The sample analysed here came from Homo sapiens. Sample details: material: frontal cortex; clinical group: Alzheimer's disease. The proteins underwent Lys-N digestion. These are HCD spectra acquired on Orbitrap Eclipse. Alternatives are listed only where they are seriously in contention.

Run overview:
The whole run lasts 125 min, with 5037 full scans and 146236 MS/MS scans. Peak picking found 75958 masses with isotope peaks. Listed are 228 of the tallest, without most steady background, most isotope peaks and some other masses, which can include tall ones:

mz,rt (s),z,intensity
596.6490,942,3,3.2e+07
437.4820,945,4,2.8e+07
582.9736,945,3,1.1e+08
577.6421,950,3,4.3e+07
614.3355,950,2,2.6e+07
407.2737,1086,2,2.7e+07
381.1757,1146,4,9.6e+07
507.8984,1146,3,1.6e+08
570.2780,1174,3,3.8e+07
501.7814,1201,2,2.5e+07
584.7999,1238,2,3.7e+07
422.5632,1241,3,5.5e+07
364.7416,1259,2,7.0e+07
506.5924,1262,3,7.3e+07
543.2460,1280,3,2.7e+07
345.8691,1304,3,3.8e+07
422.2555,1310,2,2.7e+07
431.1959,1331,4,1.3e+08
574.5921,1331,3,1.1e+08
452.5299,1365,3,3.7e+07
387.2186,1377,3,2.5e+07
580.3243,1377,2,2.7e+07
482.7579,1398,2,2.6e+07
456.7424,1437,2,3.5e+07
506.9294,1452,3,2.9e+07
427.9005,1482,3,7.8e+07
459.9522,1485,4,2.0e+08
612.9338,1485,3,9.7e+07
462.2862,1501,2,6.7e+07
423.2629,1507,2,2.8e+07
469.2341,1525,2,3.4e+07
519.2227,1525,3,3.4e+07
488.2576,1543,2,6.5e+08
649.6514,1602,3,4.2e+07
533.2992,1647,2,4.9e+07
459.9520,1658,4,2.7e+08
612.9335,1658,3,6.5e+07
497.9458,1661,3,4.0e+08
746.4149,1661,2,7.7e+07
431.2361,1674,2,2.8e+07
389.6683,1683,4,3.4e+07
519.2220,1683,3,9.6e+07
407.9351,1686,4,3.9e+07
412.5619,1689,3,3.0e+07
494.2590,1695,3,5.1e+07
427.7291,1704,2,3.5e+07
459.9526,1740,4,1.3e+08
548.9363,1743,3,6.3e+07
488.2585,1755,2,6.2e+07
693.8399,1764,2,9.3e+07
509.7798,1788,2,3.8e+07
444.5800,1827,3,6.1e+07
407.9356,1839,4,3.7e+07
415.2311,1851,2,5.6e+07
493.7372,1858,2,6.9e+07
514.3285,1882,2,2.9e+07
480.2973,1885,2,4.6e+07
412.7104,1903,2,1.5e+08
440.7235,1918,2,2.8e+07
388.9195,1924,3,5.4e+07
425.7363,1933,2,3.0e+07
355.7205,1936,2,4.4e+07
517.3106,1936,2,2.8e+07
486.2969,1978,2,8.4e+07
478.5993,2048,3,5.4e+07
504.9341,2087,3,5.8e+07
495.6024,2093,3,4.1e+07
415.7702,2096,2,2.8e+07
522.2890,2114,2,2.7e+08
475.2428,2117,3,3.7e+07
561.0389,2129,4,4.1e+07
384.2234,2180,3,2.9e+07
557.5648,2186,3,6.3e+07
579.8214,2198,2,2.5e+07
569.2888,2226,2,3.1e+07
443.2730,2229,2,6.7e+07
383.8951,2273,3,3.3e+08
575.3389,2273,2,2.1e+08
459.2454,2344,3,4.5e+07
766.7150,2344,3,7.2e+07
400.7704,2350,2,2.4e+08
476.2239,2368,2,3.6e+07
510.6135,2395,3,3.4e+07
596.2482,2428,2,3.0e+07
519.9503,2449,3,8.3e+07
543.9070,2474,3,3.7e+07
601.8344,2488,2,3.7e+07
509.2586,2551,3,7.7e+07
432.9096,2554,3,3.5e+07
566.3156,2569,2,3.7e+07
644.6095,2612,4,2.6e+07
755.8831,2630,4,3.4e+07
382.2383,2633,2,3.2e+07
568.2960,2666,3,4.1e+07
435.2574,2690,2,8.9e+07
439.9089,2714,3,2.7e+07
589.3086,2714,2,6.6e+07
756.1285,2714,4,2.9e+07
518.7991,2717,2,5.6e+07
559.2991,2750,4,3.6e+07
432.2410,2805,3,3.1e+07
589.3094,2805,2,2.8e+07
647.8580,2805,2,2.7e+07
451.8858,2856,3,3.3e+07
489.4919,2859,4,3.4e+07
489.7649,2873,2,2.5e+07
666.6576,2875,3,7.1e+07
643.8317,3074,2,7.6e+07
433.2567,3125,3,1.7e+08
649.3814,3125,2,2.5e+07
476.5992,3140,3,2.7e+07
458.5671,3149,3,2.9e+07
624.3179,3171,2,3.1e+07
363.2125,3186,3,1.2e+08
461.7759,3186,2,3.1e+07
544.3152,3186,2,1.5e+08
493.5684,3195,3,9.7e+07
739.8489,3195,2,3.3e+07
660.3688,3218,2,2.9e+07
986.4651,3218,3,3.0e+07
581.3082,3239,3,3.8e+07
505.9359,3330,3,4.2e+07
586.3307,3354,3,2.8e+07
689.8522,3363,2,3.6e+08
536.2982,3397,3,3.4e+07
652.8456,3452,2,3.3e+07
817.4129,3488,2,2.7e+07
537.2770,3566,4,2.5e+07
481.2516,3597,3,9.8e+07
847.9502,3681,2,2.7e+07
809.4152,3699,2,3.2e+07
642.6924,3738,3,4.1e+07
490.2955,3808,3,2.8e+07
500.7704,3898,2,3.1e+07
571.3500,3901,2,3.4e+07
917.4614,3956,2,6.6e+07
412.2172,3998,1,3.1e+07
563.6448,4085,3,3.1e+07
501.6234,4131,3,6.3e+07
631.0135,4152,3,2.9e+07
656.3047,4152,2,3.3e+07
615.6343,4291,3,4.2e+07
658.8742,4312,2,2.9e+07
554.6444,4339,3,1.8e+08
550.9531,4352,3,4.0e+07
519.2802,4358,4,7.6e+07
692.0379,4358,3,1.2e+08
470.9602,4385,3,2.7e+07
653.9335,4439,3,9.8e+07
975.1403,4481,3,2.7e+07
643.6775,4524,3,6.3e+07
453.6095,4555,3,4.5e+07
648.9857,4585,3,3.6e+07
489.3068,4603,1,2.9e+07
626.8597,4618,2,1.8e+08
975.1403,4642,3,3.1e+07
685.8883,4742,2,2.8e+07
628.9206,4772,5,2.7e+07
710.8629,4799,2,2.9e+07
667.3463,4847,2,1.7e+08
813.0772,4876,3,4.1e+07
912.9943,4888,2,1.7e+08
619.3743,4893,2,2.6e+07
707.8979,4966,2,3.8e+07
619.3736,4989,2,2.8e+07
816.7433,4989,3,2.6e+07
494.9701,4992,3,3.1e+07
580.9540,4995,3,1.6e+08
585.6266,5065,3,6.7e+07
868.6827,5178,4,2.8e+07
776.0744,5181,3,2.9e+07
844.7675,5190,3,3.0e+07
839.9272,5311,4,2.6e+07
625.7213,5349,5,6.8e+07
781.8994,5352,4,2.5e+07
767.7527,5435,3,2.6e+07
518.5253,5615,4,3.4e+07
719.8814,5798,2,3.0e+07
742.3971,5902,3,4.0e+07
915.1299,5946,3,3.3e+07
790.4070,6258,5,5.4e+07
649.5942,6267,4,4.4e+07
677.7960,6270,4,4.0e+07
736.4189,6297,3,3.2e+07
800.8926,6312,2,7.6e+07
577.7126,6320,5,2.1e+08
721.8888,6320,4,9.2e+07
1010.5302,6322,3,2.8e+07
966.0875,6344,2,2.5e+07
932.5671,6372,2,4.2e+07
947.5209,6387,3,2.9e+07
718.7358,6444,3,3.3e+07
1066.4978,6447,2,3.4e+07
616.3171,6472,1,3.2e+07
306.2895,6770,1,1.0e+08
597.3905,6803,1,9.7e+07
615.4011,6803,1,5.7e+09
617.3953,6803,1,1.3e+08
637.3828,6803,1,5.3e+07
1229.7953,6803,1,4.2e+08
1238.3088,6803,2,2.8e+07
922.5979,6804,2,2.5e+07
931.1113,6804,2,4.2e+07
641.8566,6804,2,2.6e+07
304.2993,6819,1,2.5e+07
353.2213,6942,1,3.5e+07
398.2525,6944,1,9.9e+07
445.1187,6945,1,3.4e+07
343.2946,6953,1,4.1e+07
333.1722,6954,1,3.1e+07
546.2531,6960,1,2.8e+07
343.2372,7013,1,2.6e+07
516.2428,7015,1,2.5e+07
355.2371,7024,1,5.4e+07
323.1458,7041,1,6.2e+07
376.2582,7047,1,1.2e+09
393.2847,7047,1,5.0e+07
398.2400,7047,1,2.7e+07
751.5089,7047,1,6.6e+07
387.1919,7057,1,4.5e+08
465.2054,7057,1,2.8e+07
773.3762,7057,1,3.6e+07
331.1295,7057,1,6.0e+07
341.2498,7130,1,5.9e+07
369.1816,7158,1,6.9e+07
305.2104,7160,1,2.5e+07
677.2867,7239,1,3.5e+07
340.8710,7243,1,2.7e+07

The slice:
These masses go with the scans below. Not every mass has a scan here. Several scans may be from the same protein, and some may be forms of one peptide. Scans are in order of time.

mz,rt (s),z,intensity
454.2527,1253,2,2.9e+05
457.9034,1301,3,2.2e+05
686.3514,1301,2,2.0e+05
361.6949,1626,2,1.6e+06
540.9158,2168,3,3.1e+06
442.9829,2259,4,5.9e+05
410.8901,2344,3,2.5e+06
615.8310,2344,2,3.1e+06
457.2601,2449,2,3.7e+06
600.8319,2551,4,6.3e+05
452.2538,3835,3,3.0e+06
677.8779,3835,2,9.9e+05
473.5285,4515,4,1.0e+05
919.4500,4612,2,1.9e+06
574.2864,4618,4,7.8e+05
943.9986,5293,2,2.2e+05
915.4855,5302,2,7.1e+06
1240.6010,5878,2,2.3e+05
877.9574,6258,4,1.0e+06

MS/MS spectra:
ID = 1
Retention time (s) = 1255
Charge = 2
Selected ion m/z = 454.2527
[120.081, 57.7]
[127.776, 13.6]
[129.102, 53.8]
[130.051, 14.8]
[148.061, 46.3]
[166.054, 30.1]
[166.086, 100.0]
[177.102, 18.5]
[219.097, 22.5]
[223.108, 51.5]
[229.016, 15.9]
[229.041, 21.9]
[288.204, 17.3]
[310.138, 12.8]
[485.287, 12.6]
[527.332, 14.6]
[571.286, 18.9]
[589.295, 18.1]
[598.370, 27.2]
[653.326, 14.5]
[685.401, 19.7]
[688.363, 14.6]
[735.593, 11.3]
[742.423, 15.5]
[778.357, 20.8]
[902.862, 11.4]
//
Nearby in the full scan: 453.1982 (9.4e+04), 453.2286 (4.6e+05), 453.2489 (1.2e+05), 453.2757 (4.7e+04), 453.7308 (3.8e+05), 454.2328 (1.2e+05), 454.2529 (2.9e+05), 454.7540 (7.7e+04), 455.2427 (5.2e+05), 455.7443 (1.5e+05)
Best candidate: KK[Carbamidomethyl]GGVASGF
Confidence in the match: weak
Next best: [Carbamidomethyl]-KKGGVASGF [very weak]
These differ only in where the modification sits.
Fragment ions (first sequence): 166.086 (y1), 223.108 (y2), 310.138 (y3), 527.332 (b5), 598.370 (b6), 685.401 (b7), 742.423 (b8), 120.081 (Imm-F)

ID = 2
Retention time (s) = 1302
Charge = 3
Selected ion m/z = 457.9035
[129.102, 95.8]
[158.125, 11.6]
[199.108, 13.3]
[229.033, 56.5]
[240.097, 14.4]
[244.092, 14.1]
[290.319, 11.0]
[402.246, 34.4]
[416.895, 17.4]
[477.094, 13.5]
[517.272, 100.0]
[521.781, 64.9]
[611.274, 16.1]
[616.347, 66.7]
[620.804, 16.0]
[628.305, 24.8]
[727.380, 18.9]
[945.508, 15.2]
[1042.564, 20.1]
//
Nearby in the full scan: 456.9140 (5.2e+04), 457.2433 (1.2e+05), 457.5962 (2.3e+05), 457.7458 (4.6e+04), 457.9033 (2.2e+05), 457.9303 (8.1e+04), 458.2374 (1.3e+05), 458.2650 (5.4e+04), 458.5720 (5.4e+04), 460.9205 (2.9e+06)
Best candidate: KQQQDQVDRNI
Confidence in the match: very strong
Fragment ions: 402.246 (y3), 517.272 (y4), 616.347 (y5), 628.305 (b5), 620.804 (b10²⁺), 727.380 (y6-NH3), 611.274 (b5-NH3), 244.092 (internal QD)

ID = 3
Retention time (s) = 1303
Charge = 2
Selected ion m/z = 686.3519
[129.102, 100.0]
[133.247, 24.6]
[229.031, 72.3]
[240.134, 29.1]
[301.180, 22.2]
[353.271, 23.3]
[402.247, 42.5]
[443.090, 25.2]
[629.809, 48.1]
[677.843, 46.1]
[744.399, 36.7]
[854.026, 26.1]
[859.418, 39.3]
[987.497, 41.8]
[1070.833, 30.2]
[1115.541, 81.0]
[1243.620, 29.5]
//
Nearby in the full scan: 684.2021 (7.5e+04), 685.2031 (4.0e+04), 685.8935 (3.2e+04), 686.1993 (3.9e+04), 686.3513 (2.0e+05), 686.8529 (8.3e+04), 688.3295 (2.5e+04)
Best candidate: KQQQDQVDRNI
Confidence in the match: very strong
Fragment ions: 402.247 (y3), 744.399 (y6), 859.418 (y7), 987.497 (y8), 1115.541 (y9), 1243.620 (y10), 240.134 (b2-NH3), 677.843 (parent-NH3²⁺)

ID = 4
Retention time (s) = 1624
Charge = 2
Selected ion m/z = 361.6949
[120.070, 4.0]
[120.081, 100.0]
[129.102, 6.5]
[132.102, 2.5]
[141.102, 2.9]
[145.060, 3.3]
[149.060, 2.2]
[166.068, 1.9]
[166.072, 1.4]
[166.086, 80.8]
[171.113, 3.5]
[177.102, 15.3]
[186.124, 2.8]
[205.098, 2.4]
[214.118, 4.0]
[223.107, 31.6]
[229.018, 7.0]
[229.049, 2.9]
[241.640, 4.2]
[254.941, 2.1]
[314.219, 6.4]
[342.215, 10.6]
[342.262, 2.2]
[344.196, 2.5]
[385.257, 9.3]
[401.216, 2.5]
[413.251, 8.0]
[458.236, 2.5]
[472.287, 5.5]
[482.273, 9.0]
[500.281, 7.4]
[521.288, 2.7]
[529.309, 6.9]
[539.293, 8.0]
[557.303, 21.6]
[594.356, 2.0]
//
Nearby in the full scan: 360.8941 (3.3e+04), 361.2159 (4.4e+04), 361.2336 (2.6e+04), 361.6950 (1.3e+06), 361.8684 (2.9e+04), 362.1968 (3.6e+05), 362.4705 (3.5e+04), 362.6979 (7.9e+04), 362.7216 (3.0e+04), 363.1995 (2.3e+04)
Best candidate: KGGVASGF
Confidence in the match: very strong
Fragment ions: 166.086 (y1), 223.107 (y2), 186.124 (b2), 342.215 (b4), 413.251 (b5), 500.281 (b6), 557.303 (b7), 205.098 (y2-H2O), 482.273 (b6-H2O), 241.640 (b6-H2O²⁺), 539.293 (b7-H2O), 314.219 (a4), 385.257 (a5), 472.287 (a6), 529.309 (a7), 145.060 (internal SG), 171.113 (internal VA), 214.118 (internal GGV), 120.081 (Imm-F)

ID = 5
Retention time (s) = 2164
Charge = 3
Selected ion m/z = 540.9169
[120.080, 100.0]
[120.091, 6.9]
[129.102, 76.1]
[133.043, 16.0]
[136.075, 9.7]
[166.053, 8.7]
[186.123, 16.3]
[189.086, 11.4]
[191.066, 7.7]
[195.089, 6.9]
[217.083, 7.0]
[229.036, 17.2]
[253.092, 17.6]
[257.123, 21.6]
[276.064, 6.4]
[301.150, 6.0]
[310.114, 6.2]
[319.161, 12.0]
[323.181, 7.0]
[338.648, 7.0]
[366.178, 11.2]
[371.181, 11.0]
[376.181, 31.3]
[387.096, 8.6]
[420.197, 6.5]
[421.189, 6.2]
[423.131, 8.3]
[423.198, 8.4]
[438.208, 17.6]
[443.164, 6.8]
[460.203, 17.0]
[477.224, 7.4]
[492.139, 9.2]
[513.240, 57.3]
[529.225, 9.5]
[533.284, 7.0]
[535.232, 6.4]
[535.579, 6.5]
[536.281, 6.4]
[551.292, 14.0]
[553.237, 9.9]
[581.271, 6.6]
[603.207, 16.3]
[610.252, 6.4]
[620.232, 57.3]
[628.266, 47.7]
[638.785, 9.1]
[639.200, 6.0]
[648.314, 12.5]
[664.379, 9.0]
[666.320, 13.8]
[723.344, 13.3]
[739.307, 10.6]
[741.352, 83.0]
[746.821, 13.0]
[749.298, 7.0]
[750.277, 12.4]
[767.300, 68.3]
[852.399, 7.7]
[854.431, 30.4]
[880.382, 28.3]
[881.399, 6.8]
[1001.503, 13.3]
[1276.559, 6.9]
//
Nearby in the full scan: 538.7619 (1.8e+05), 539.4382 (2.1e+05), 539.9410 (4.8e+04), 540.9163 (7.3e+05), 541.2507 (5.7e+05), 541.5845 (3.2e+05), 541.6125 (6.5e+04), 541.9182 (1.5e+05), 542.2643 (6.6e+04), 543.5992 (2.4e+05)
Best candidate: KSEDC[Carbamidomethyl]FILDHGKDG
Confidence in the match: very strong
Fragment ions: 191.066 (y2), 319.161 (y3), 376.181 (y4), 513.240 (y5), 257.123 (y5²⁺), 628.266 (y6), 741.352 (y7), 371.181 (y7²⁺), 854.431 (y8), 1001.503 (y9), 581.271 (y10²⁺), 1276.559 (y11), 638.785 (y11²⁺), 746.821 (y13²⁺), 460.203 (b4), 620.232 (b5), 767.300 (b6), 880.382 (b7), 301.150 (y3-H2O), 610.252 (y6-H2O), 723.344 (y7-H2O), 603.207 (b5-NH3), 750.277 (b6-NH3), 739.307 (a6), 186.123 (internal GK), 189.086 (internal SE-CO), 195.089 (internal HG), 217.083 (internal SE), 253.092 (internal DH), 276.064 (internal DC[Carbamidomethyl]), 310.114 (internal DHG), 323.181 (internal HGK), 366.178 (internal LDH), 421.189 (internal C[Carbamidomethyl]FI), 423.131 (internal DC[Carbamidomethyl]F), 423.198 (internal LDHG), 438.208 (internal DHGK), 492.139 (internal SEDC[Carbamidomethyl]), 120.080 (Imm-F), 133.043 (Imm-C(cam))

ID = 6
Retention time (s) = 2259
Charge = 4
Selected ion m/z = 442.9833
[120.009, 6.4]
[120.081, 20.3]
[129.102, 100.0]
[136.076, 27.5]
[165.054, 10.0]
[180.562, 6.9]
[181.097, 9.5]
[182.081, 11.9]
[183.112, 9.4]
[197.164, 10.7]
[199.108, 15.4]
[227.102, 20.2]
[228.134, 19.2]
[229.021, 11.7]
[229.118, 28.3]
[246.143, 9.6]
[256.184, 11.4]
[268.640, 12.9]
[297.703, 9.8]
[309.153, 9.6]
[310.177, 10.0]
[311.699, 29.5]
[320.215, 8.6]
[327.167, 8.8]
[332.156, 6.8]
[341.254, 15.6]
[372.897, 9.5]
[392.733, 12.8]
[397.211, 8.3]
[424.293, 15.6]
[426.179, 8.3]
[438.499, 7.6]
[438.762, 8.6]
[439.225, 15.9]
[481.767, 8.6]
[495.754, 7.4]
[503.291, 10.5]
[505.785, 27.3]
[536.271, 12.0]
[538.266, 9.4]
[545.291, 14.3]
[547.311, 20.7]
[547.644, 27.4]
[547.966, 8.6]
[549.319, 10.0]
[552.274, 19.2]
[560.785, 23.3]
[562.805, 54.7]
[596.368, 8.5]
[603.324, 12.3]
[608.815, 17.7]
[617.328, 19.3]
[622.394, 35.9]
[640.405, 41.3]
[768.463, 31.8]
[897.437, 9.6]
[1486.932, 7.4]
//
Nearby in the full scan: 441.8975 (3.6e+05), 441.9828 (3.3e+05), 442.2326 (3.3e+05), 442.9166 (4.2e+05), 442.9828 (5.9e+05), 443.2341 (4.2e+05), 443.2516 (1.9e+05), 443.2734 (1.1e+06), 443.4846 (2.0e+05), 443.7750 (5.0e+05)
Best candidate: KDPNHFRPAGLPEKY
Confidence in the match: strong
Fragment ions: 182.081 (y1), 310.177 (y2), 536.271 (y4), 268.640 (y4²⁺), 560.785 (b10²⁺), 617.328 (b11²⁺), 227.102 (b2-NH3), 552.274 (b10-NH3²⁺), 608.815 (b11-NH3²⁺), 397.211 (internal GLPE), 120.081 (Imm-F), 136.076 (Imm-Y)

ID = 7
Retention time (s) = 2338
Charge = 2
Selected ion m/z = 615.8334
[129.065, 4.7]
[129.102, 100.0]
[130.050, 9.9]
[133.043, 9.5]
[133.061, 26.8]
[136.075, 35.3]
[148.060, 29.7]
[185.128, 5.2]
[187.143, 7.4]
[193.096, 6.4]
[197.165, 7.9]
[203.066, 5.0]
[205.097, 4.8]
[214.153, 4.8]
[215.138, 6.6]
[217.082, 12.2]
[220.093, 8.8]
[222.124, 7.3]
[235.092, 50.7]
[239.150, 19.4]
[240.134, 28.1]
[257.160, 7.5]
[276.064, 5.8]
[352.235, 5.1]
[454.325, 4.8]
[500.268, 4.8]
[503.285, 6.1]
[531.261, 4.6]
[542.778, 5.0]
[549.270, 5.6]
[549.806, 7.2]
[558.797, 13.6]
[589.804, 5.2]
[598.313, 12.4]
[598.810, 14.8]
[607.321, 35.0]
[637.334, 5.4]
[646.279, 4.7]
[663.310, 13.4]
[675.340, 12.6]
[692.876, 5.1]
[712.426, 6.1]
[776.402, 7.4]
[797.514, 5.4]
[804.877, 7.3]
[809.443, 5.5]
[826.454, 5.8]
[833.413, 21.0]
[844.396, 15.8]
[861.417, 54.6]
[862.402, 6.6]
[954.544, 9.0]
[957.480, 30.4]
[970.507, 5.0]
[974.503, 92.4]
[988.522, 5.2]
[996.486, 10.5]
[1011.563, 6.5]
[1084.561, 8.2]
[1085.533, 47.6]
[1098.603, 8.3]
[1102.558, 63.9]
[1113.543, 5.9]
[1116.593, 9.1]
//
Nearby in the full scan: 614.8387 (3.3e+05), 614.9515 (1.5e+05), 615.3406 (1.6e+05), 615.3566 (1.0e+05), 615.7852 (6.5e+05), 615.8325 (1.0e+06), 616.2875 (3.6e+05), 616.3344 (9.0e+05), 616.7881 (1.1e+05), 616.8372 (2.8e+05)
Best candidate: KQIWRIEGSN
Confidence in the match: very strong
Fragment ions: 133.061 (y1), 220.093 (y2), 675.340 (y6), 861.417 (y7), 974.503 (y8), 1102.558 (y9), 257.160 (b2), 712.426 (b5), 954.544 (b7), 1011.563 (b8), 1098.603 (b9), 549.806 (b9²⁺), 203.066 (y2-NH3), 844.396 (y7-NH3), 957.480 (y8-NH3), 1084.561 (y9-H2O), 1085.533 (y9-NH3), 542.778 (y9-H2O²⁺), 239.150 (b2-H2O), 240.134 (b2-NH3), 352.235 (b3-H2O), 607.321 (parent-NH3²⁺)

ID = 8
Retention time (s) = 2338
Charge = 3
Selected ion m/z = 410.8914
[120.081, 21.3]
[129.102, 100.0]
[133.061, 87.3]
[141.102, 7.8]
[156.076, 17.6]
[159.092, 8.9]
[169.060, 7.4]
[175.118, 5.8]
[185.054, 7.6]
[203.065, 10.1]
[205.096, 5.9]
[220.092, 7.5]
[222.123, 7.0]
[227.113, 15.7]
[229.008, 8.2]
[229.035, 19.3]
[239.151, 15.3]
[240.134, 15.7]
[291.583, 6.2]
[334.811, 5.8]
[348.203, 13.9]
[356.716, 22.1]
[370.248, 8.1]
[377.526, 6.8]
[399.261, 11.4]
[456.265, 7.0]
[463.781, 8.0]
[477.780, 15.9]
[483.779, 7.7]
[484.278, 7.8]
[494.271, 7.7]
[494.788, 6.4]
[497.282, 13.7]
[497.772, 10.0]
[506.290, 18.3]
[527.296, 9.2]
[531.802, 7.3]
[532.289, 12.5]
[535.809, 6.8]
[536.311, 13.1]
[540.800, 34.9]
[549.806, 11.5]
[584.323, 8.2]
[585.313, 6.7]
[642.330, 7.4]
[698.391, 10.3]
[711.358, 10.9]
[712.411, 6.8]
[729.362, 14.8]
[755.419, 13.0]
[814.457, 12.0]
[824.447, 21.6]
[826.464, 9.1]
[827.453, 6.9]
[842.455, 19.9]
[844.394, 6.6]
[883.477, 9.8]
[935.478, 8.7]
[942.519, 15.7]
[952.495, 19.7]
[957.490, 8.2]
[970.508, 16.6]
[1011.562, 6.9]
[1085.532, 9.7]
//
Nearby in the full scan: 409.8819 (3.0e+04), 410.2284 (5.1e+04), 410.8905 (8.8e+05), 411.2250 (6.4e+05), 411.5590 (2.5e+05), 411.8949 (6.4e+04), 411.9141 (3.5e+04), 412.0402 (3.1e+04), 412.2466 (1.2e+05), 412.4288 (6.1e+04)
The same neutral mass as scan 7, in a different charge state and at about the same time. Shared peaks include scan 7's b9²⁺, y1 and y2.
Best candidate: KQIWRIEGSN
Confidence in the match: very strong
Fragment ions: 133.061 (y1), 220.092 (y2), 370.248 (b3), 356.716 (b5²⁺), 477.780 (b7²⁺), 506.290 (b8²⁺), 549.806 (b9²⁺), 203.065 (y2-NH3), 844.394 (y7-NH3), 1085.532 (y9-NH3), 239.151 (b2-H2O), 240.134 (b2-NH3), 120.081 (b2-H2O²⁺), 348.203 (b5-NH3²⁺), 497.282 (b8-H2O²⁺), 497.772 (b8-NH3²⁺), 540.800 (b9-H2O²⁺), 585.313 (internal WRIE), 159.092 (Imm-W)

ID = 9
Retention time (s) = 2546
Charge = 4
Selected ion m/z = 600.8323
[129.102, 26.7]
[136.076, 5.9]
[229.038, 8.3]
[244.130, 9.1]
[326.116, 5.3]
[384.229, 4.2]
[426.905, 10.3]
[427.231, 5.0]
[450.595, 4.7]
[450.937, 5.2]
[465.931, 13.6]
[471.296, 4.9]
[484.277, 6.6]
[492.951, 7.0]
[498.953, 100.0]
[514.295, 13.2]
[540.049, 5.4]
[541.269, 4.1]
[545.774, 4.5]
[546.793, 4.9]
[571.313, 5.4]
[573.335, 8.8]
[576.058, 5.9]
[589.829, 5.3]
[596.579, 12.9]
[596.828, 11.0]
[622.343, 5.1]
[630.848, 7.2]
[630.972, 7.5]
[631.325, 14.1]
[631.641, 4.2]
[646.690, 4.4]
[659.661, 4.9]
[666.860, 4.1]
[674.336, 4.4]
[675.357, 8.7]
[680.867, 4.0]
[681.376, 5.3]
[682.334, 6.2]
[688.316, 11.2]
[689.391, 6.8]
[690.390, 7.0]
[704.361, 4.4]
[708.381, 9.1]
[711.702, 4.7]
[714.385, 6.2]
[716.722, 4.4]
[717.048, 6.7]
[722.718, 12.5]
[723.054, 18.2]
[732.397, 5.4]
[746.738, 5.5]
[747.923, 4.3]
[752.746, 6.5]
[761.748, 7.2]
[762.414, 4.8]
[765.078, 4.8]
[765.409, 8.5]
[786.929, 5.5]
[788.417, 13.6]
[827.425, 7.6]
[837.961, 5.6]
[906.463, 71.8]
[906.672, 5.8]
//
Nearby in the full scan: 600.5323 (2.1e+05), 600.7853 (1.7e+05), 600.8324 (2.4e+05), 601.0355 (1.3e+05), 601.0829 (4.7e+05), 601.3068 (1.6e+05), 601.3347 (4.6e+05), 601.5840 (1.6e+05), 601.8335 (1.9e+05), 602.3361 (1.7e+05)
Best candidate: KRYIETDPANRDRRTPITVV
Confidence in the match: weak
Fragment ions: 471.296 (y8²⁺), 747.923 (y13²⁺), 498.953 (y13³⁺), 690.390 (b5), 906.463 (b7), 761.748 (b19³⁺), 596.579 (parent-NH3⁴⁺), 136.076 (Imm-Y), 596.828 (parent-NH3⁴⁺ isotope)

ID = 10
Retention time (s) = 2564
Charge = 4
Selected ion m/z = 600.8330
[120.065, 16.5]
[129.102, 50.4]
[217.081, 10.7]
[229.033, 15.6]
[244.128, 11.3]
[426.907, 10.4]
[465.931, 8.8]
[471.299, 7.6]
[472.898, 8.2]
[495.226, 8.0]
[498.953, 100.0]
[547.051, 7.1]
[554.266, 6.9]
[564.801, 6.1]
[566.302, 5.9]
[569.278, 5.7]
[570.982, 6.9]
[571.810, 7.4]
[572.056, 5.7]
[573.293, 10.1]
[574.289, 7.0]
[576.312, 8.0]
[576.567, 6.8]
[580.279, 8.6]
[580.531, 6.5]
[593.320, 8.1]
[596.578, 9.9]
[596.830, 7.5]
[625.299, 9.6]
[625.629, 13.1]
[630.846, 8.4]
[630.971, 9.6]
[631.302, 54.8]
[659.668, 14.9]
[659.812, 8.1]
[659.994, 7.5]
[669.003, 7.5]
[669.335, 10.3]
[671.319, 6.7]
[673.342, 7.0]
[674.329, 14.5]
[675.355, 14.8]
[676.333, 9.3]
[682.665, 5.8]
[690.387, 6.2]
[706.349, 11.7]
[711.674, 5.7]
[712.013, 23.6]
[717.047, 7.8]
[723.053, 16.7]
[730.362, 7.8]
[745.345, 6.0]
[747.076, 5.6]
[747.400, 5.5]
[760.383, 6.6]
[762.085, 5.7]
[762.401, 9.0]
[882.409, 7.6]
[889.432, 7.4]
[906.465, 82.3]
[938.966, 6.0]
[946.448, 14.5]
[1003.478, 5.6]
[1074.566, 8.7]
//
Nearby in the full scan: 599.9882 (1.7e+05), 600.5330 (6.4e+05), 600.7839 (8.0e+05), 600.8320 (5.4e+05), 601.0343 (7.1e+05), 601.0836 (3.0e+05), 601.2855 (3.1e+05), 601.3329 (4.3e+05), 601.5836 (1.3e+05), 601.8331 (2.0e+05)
Best candidate: KRYIETDPANRDRRTPITVV
Confidence in the match: weak
Fragment ions: 471.299 (y8²⁺), 498.953 (y13³⁺), 570.982 (y15³⁺), 690.387 (b5), 906.465 (b7), 1074.566 (b9), 730.362 (b12²⁺), 889.432 (b7-NH3), 596.578 (parent-NH3⁴⁺), 554.266 (internal PANRD), 596.830 (parent-NH3⁴⁺ isotope)

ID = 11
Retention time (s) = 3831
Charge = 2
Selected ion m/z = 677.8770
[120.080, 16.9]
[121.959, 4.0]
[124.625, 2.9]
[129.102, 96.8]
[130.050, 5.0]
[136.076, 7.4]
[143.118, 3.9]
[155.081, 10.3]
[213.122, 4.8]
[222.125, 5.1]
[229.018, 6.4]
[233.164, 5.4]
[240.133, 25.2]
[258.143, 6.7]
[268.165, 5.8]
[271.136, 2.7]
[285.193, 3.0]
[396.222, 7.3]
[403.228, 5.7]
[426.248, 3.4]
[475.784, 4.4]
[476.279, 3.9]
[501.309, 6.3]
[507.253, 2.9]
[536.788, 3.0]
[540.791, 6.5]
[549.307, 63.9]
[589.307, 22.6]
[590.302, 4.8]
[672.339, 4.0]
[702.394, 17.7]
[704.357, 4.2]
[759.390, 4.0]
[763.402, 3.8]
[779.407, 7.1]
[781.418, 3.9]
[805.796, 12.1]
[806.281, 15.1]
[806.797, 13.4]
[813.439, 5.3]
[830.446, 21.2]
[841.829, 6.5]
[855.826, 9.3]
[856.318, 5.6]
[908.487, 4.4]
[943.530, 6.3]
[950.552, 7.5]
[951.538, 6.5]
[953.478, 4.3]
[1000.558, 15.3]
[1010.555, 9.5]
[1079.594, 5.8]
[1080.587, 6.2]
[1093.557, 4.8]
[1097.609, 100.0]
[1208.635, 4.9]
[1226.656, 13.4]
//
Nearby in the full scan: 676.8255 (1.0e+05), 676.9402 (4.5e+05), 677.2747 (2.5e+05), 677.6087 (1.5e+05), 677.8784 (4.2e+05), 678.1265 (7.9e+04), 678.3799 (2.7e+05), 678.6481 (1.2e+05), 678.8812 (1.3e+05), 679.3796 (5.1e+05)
Best candidate: KEPGLQIWRVE
Confidence in the match: very strong
Fragment ions: 403.228 (y3), 589.307 (y4), 702.394 (y5), 830.446 (y6), 943.530 (y7), 1000.558 (y8), 1097.609 (y9), 549.307 (y9²⁺), 1226.656 (y10), 258.143 (b2), 130.050 (y1-H2O), 813.439 (y6-NH3), 1079.594 (y9-H2O), 1080.587 (y9-NH3), 540.791 (y9-NH3²⁺), 1208.635 (y10-H2O), 240.133 (b2-H2O), 155.081 (internal PG), 268.165 (internal PGL), 396.222 (internal PGLQ)

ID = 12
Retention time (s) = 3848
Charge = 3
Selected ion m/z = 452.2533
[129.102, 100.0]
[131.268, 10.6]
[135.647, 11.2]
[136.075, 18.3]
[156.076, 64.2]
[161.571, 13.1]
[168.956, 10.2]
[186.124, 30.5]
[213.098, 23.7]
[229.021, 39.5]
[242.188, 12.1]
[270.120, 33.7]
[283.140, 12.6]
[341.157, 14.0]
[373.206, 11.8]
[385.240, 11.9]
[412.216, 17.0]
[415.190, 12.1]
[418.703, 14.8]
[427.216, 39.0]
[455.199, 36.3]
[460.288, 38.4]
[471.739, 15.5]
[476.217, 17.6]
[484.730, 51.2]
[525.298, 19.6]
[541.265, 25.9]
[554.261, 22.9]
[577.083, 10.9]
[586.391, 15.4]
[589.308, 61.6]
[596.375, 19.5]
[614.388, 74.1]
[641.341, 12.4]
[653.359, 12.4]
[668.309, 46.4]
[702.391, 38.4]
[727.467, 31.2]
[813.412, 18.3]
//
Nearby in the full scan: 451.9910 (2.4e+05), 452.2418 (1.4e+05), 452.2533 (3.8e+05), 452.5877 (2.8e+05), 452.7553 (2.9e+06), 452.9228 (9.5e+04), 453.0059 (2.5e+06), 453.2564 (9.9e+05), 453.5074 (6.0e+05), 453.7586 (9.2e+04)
Best candidate: KEPGLQIWRVE
Confidence in the match: strong
Fragment ions: 589.308 (y4), 702.391 (y5), 412.216 (b4), 525.298 (b5), 653.359 (b6)

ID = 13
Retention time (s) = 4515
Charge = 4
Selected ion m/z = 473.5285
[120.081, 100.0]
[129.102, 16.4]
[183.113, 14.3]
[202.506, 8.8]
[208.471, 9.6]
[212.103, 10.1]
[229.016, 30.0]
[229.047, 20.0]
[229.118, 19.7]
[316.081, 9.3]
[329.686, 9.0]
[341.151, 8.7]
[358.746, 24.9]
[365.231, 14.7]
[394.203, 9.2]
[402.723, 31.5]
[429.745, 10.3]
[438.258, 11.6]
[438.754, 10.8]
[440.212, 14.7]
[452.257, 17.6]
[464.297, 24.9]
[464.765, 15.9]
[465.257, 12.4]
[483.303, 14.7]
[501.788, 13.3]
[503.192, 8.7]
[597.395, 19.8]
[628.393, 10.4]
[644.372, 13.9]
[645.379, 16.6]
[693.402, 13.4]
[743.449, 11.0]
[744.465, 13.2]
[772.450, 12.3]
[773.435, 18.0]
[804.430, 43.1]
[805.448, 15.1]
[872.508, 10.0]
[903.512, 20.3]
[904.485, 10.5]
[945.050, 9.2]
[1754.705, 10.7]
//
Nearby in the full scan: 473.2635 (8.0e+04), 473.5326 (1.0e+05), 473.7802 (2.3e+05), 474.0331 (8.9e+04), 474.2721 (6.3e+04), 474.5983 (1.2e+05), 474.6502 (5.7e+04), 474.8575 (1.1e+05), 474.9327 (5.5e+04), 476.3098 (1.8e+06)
Best candidate: KHVVPNEVVVQRLFQV
Confidence in the match: strong
Fragment ions: 365.231 (b3), 464.297 (b4), 804.430 (b7), 402.723 (b7²⁺), 903.512 (b8), 452.257 (b8²⁺), 501.788 (b9²⁺), 693.402 (b12²⁺), 229.118 (y2-NH3), 645.379 (y5-NH3), 773.435 (y6-NH3), 872.508 (y7-NH3), 329.686 (b6-NH3²⁺), 394.203 (b7-NH3²⁺), 212.103 (internal PN), 440.212 (internal VPNE), 483.303 (internal VVQR), 120.081 (Imm-F)

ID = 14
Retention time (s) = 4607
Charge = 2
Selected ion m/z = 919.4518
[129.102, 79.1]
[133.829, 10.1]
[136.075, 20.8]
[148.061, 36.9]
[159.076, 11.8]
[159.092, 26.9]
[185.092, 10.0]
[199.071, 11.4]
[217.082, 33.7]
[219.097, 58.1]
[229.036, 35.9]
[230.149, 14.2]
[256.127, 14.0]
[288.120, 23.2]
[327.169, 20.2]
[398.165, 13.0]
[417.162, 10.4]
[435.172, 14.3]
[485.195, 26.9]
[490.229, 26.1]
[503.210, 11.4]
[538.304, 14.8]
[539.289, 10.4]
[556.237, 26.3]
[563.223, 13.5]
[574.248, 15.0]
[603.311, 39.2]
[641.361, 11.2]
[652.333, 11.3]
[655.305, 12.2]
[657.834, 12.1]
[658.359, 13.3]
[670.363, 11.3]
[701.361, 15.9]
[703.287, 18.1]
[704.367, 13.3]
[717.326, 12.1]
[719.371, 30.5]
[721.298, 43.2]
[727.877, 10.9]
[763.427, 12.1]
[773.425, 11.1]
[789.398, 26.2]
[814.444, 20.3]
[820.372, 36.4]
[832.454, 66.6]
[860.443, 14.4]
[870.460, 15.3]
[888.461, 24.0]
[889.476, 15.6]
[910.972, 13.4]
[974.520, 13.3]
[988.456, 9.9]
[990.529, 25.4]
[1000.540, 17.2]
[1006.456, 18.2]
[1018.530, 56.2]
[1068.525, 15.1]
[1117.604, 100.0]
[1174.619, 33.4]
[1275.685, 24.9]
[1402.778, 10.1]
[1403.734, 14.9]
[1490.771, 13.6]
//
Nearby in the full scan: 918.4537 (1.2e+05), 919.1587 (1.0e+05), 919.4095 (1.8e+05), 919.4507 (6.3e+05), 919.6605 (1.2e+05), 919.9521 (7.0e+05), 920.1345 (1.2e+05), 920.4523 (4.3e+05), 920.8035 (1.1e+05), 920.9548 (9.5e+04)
Best candidate: KTPSAAYLWVGTGASEAE
Confidence in the match: very strong
Fragment ions: 148.061 (y1), 219.097 (y2), 435.172 (y4), 563.223 (y6), 721.298 (y8), 820.372 (y9), 1006.456 (y10), 230.149 (b2), 719.371 (b7), 832.454 (b8), 1018.530 (b9), 1117.604 (b10), 1174.619 (b11), 1275.685 (b12), 1403.734 (b14), 1490.771 (b15), 417.162 (y4-H2O), 703.287 (y8-H2O), 538.304 (b6-H2O), 539.289 (b6-NH3), 701.361 (b7-H2O), 814.444 (b8-H2O), 1000.540 (b9-H2O), 657.834 (b13-H2O²⁺), 159.076 (internal SA), 185.092 (internal PS), 199.071 (internal SE-H2O), 217.082 (internal SE), 256.127 (internal PSA), 288.120 (internal ASE), 490.229 (internal PSAAY), 603.311 (internal PSAAYL), 136.075 (Imm-Y), 159.092 (Imm-W)

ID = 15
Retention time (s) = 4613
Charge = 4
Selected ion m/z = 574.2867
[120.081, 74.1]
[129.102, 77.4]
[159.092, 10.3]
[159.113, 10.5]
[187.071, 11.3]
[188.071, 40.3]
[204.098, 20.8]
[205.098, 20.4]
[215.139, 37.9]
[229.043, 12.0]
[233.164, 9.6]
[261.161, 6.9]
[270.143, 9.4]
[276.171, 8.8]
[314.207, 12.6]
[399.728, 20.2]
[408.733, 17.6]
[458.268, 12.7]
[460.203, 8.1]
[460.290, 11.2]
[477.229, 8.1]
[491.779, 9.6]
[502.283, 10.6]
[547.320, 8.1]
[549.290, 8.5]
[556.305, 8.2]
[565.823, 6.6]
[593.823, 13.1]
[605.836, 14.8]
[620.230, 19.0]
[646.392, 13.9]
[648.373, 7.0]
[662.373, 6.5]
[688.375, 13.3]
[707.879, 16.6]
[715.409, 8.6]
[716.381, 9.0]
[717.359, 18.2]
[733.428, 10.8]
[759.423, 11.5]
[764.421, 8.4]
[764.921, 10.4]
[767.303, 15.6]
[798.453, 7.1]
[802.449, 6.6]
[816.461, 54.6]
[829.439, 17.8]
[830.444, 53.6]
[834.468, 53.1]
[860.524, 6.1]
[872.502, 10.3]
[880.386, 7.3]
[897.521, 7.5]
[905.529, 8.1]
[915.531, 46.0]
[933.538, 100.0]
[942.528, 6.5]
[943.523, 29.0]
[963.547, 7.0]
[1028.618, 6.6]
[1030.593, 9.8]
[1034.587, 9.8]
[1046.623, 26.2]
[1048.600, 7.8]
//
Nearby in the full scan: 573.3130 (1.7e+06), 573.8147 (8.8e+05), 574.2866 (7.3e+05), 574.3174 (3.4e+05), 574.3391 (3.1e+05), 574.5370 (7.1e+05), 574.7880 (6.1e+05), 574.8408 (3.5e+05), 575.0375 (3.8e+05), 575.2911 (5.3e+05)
Compared with scan 5, the neutral mass is about 673.39 Da heavier. Recurring here: scan 5's b4, b5, b6 and b7. Shifted by that mass, divided by the ion's charge: scan 5's y5²⁺ to 593.823 (y10²⁺ here), y7²⁺ to 707.879 (y12²⁺ here).
Best candidate: KSEDC[Carbamidomethyl]FILDHGKDGKIFVW
Confidence in the match: strong
Fragment ions: 205.098 (y1), 593.823 (y10²⁺), 707.879 (y12²⁺), 764.421 (y13²⁺), 460.203 (b4), 620.230 (b5), 767.303 (b6), 880.386 (b7), 829.439 (y14-NH3²⁺), 120.081 (Imm-F), 159.092 (Imm-W), 764.921 (y13²⁺ isotope)

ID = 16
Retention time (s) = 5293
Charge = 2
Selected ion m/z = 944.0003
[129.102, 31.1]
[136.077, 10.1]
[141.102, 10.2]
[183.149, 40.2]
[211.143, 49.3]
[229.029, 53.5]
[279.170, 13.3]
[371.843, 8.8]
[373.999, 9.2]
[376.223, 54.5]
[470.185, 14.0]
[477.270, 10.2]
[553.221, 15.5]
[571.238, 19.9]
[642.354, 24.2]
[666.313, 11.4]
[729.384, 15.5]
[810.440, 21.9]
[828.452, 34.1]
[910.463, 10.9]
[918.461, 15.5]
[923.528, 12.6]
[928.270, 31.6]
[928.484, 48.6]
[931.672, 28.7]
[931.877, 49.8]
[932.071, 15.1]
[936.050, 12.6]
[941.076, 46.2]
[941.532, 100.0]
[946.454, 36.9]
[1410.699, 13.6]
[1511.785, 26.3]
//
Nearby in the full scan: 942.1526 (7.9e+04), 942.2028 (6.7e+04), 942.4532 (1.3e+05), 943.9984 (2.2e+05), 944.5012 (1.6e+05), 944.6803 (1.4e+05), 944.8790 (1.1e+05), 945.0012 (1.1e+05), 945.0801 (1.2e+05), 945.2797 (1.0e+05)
Best candidate: [Carbamidomethyl]-KQTQVSVLPEGGETPLF
Confidence in the match: very weak
Fragment ions: 279.170 (y2), 376.223 (y3), 477.270 (y4), 946.454 (y9), 642.354 (b5), 729.384 (b6), 828.452 (b7), 941.532 (b8), 1410.699 (b13), 1511.785 (b14), 810.440 (b7-H2O), 923.528 (b8-H2O), 183.149 (internal LP-CO), 211.143 (internal LP), 470.185 (internal PEGGE), 571.238 (internal PEGGET)

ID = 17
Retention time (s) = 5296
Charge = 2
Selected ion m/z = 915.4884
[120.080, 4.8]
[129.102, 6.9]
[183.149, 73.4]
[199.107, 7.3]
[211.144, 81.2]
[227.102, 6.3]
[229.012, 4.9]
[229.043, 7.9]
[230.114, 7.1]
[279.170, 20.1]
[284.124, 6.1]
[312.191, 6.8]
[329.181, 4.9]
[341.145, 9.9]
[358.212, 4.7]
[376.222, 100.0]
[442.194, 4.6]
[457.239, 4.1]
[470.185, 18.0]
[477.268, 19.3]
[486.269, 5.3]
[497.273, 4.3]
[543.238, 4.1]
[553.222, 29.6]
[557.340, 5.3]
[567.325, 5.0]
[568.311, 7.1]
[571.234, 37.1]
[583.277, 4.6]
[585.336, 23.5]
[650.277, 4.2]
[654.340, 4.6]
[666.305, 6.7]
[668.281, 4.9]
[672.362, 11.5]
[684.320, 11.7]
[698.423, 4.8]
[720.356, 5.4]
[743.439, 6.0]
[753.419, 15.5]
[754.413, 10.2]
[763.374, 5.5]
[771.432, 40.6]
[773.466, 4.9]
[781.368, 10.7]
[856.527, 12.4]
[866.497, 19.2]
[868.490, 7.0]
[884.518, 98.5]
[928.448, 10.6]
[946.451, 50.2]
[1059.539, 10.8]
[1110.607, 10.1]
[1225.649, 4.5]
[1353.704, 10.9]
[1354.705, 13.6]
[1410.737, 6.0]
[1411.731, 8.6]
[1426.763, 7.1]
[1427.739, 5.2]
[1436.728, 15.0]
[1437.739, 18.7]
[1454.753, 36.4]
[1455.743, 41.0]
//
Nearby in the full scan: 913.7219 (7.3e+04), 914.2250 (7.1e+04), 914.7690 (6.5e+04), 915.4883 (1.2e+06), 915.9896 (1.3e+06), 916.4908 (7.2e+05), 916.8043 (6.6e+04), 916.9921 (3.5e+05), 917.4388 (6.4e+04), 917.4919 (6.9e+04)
Best candidate: KQTQVSVLPEGGETPLF
Confidence in the match: very strong
Fragment ions: 279.170 (y2), 376.222 (y3), 477.268 (y4), 720.356 (y7), 946.451 (y9), 1059.539 (y10), 358.212 (b3), 486.269 (b4), 585.336 (b5), 672.362 (b6), 771.432 (b7), 884.518 (b8), 1110.607 (b10), 1353.704 (b13), 1454.753 (b14), 928.448 (y9-H2O), 1455.743 (y14-NH3), 567.325 (b5-H2O), 568.311 (b5-NH3), 753.419 (b7-H2O), 754.413 (b7-NH3), 866.497 (b8-H2O), 1436.728 (b14-H2O), 1437.739 (b14-NH3), 557.340 (a5), 743.439 (a7), 856.527 (a8), 183.149 (internal LP-CO), 199.107 (internal TP), 211.144 (internal LP), 227.102 (internal PE), 230.114 (internal QT), 284.124 (internal PEG), 312.191 (internal TPL), 329.181 (internal TQV), 341.145 (internal PEGG), 457.239 (internal QTQV), 470.185 (internal PEGGE), 571.234 (internal PEGGET), 120.080 (Imm-F), 1354.705 (b13 isotope)

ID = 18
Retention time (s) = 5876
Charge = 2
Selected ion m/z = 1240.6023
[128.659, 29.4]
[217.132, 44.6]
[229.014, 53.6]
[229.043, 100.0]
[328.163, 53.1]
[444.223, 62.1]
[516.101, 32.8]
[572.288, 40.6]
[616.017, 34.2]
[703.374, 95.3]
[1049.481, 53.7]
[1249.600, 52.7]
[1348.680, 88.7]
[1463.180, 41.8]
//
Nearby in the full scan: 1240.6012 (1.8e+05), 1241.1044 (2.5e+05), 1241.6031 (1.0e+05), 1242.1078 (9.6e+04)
Best candidate: KVSN[Deamidated]GAGTM[Oxidation]SVSLVADENPFAQGAL
Confidence in the match: weak
Fragment ions: 703.374 (y7), 1049.481 (b11), 1249.600 (b13), 1348.680 (b14), 328.163 (internal AQGA), 444.223 (internal PFAQ)

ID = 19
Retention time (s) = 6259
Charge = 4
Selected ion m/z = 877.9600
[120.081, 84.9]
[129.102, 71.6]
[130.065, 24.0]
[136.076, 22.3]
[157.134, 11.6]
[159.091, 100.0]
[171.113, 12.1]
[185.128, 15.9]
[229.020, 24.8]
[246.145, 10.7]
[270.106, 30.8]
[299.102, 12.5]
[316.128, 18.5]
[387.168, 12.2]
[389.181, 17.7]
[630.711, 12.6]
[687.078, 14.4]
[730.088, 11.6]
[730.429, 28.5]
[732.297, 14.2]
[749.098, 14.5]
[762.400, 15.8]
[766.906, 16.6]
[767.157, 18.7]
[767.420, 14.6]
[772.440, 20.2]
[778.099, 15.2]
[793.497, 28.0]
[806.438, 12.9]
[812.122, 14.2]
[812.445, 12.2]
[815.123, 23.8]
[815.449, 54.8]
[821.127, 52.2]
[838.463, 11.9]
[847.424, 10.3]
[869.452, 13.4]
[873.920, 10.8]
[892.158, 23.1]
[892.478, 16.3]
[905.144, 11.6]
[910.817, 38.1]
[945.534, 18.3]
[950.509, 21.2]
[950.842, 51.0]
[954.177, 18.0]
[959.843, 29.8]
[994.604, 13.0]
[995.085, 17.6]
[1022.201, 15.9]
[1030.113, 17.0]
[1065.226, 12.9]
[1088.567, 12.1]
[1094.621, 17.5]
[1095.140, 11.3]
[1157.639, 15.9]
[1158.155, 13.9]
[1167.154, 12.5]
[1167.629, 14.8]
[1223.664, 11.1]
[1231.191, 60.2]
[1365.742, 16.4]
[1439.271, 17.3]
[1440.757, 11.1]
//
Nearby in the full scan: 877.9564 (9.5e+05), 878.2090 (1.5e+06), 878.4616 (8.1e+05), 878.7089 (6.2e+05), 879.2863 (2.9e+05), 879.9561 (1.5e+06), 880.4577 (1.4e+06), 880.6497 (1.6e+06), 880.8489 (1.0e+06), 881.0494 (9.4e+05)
Best candidate: KTGAQELLRVLRAQPVQVAEGSEPDGFWEALGG
Confidence in the match: strong
Fragment ions: 246.145 (y3), 994.604 (b18²⁺), 1030.113 (b19²⁺), 687.078 (b19³⁺), 1094.621 (b20²⁺), 730.088 (b20³⁺), 749.098 (b21³⁺), 778.099 (b22³⁺), 1231.191 (b23²⁺), 821.127 (b23³⁺), 1365.742 (b26²⁺), 910.817 (b26³⁺), 1439.271 (b27²⁺), 959.843 (b27³⁺), 1088.567 (b30³⁺), 1157.639 (b22-H2O²⁺), 1158.155 (b22-NH3²⁺), 387.168 (internal WEA), 732.297 (internal PDGFWE), 120.081 (Imm-F), 159.091 (Imm-W), 730.429 (b20³⁺ isotope)

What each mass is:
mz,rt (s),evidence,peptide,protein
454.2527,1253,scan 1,KK[Carbamidomethyl]GGVASGF (uncertain),"GSN, if the peptide is right"
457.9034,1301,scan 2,KQQQDQVDRNI,NONO
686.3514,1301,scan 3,KQQQDQVDRNI,NONO
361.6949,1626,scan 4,KGGVASGF,GSN
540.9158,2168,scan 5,KSEDC[Carbamidomethyl]FILDHGKDG,GSN
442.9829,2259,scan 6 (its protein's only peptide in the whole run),KDPNHFRPAGLPEKY,SAA1 (rests on one peptide)
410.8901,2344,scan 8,KQIWRIEGSN,GSN
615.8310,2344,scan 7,KQIWRIEGSN,GSN
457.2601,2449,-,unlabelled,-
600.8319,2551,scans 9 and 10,KRYIETDPANRDRRTPITVV (uncertain),"GSN, if the peptide is right"
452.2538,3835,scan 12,KEPGLQIWRVE,GSN
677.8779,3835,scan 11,KEPGLQIWRVE,GSN
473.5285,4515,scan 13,KHVVPNEVVVQRLFQV,GSN
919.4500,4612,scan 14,KTPSAAYLWVGTGASEAE,GSN
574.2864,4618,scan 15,KSEDC[Carbamidomethyl]FILDHGKDGKIFVW,GSN
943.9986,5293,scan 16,[Carbamidomethyl]-KQTQVSVLPEGGETPLF (only a guess),"GSN, if the peptide is right"
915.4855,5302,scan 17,KQTQVSVLPEGGETPLF,GSN
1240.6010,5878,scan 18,KVSN[Deamidated]GAGTM[Oxidation]SVSLVADENPFAQGAL (uncertain),"GSN, if the peptide is right"
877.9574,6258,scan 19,KTGAQELLRVLRAQPVQVAEGSEPDGFWEALGG,GSN

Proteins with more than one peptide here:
- Scans 4, 5, 7, 8, 11, 12, 13, 14, 15, 17 and 19: 9 peptides of Gelsolin (GSN, P06396). These scans cover residues 64-74, 169-192, 327-345, 373-389, 447-456 and 597-647 of its 782 residues. Scans 1, 9, 10, 16 and 18 may belong here too.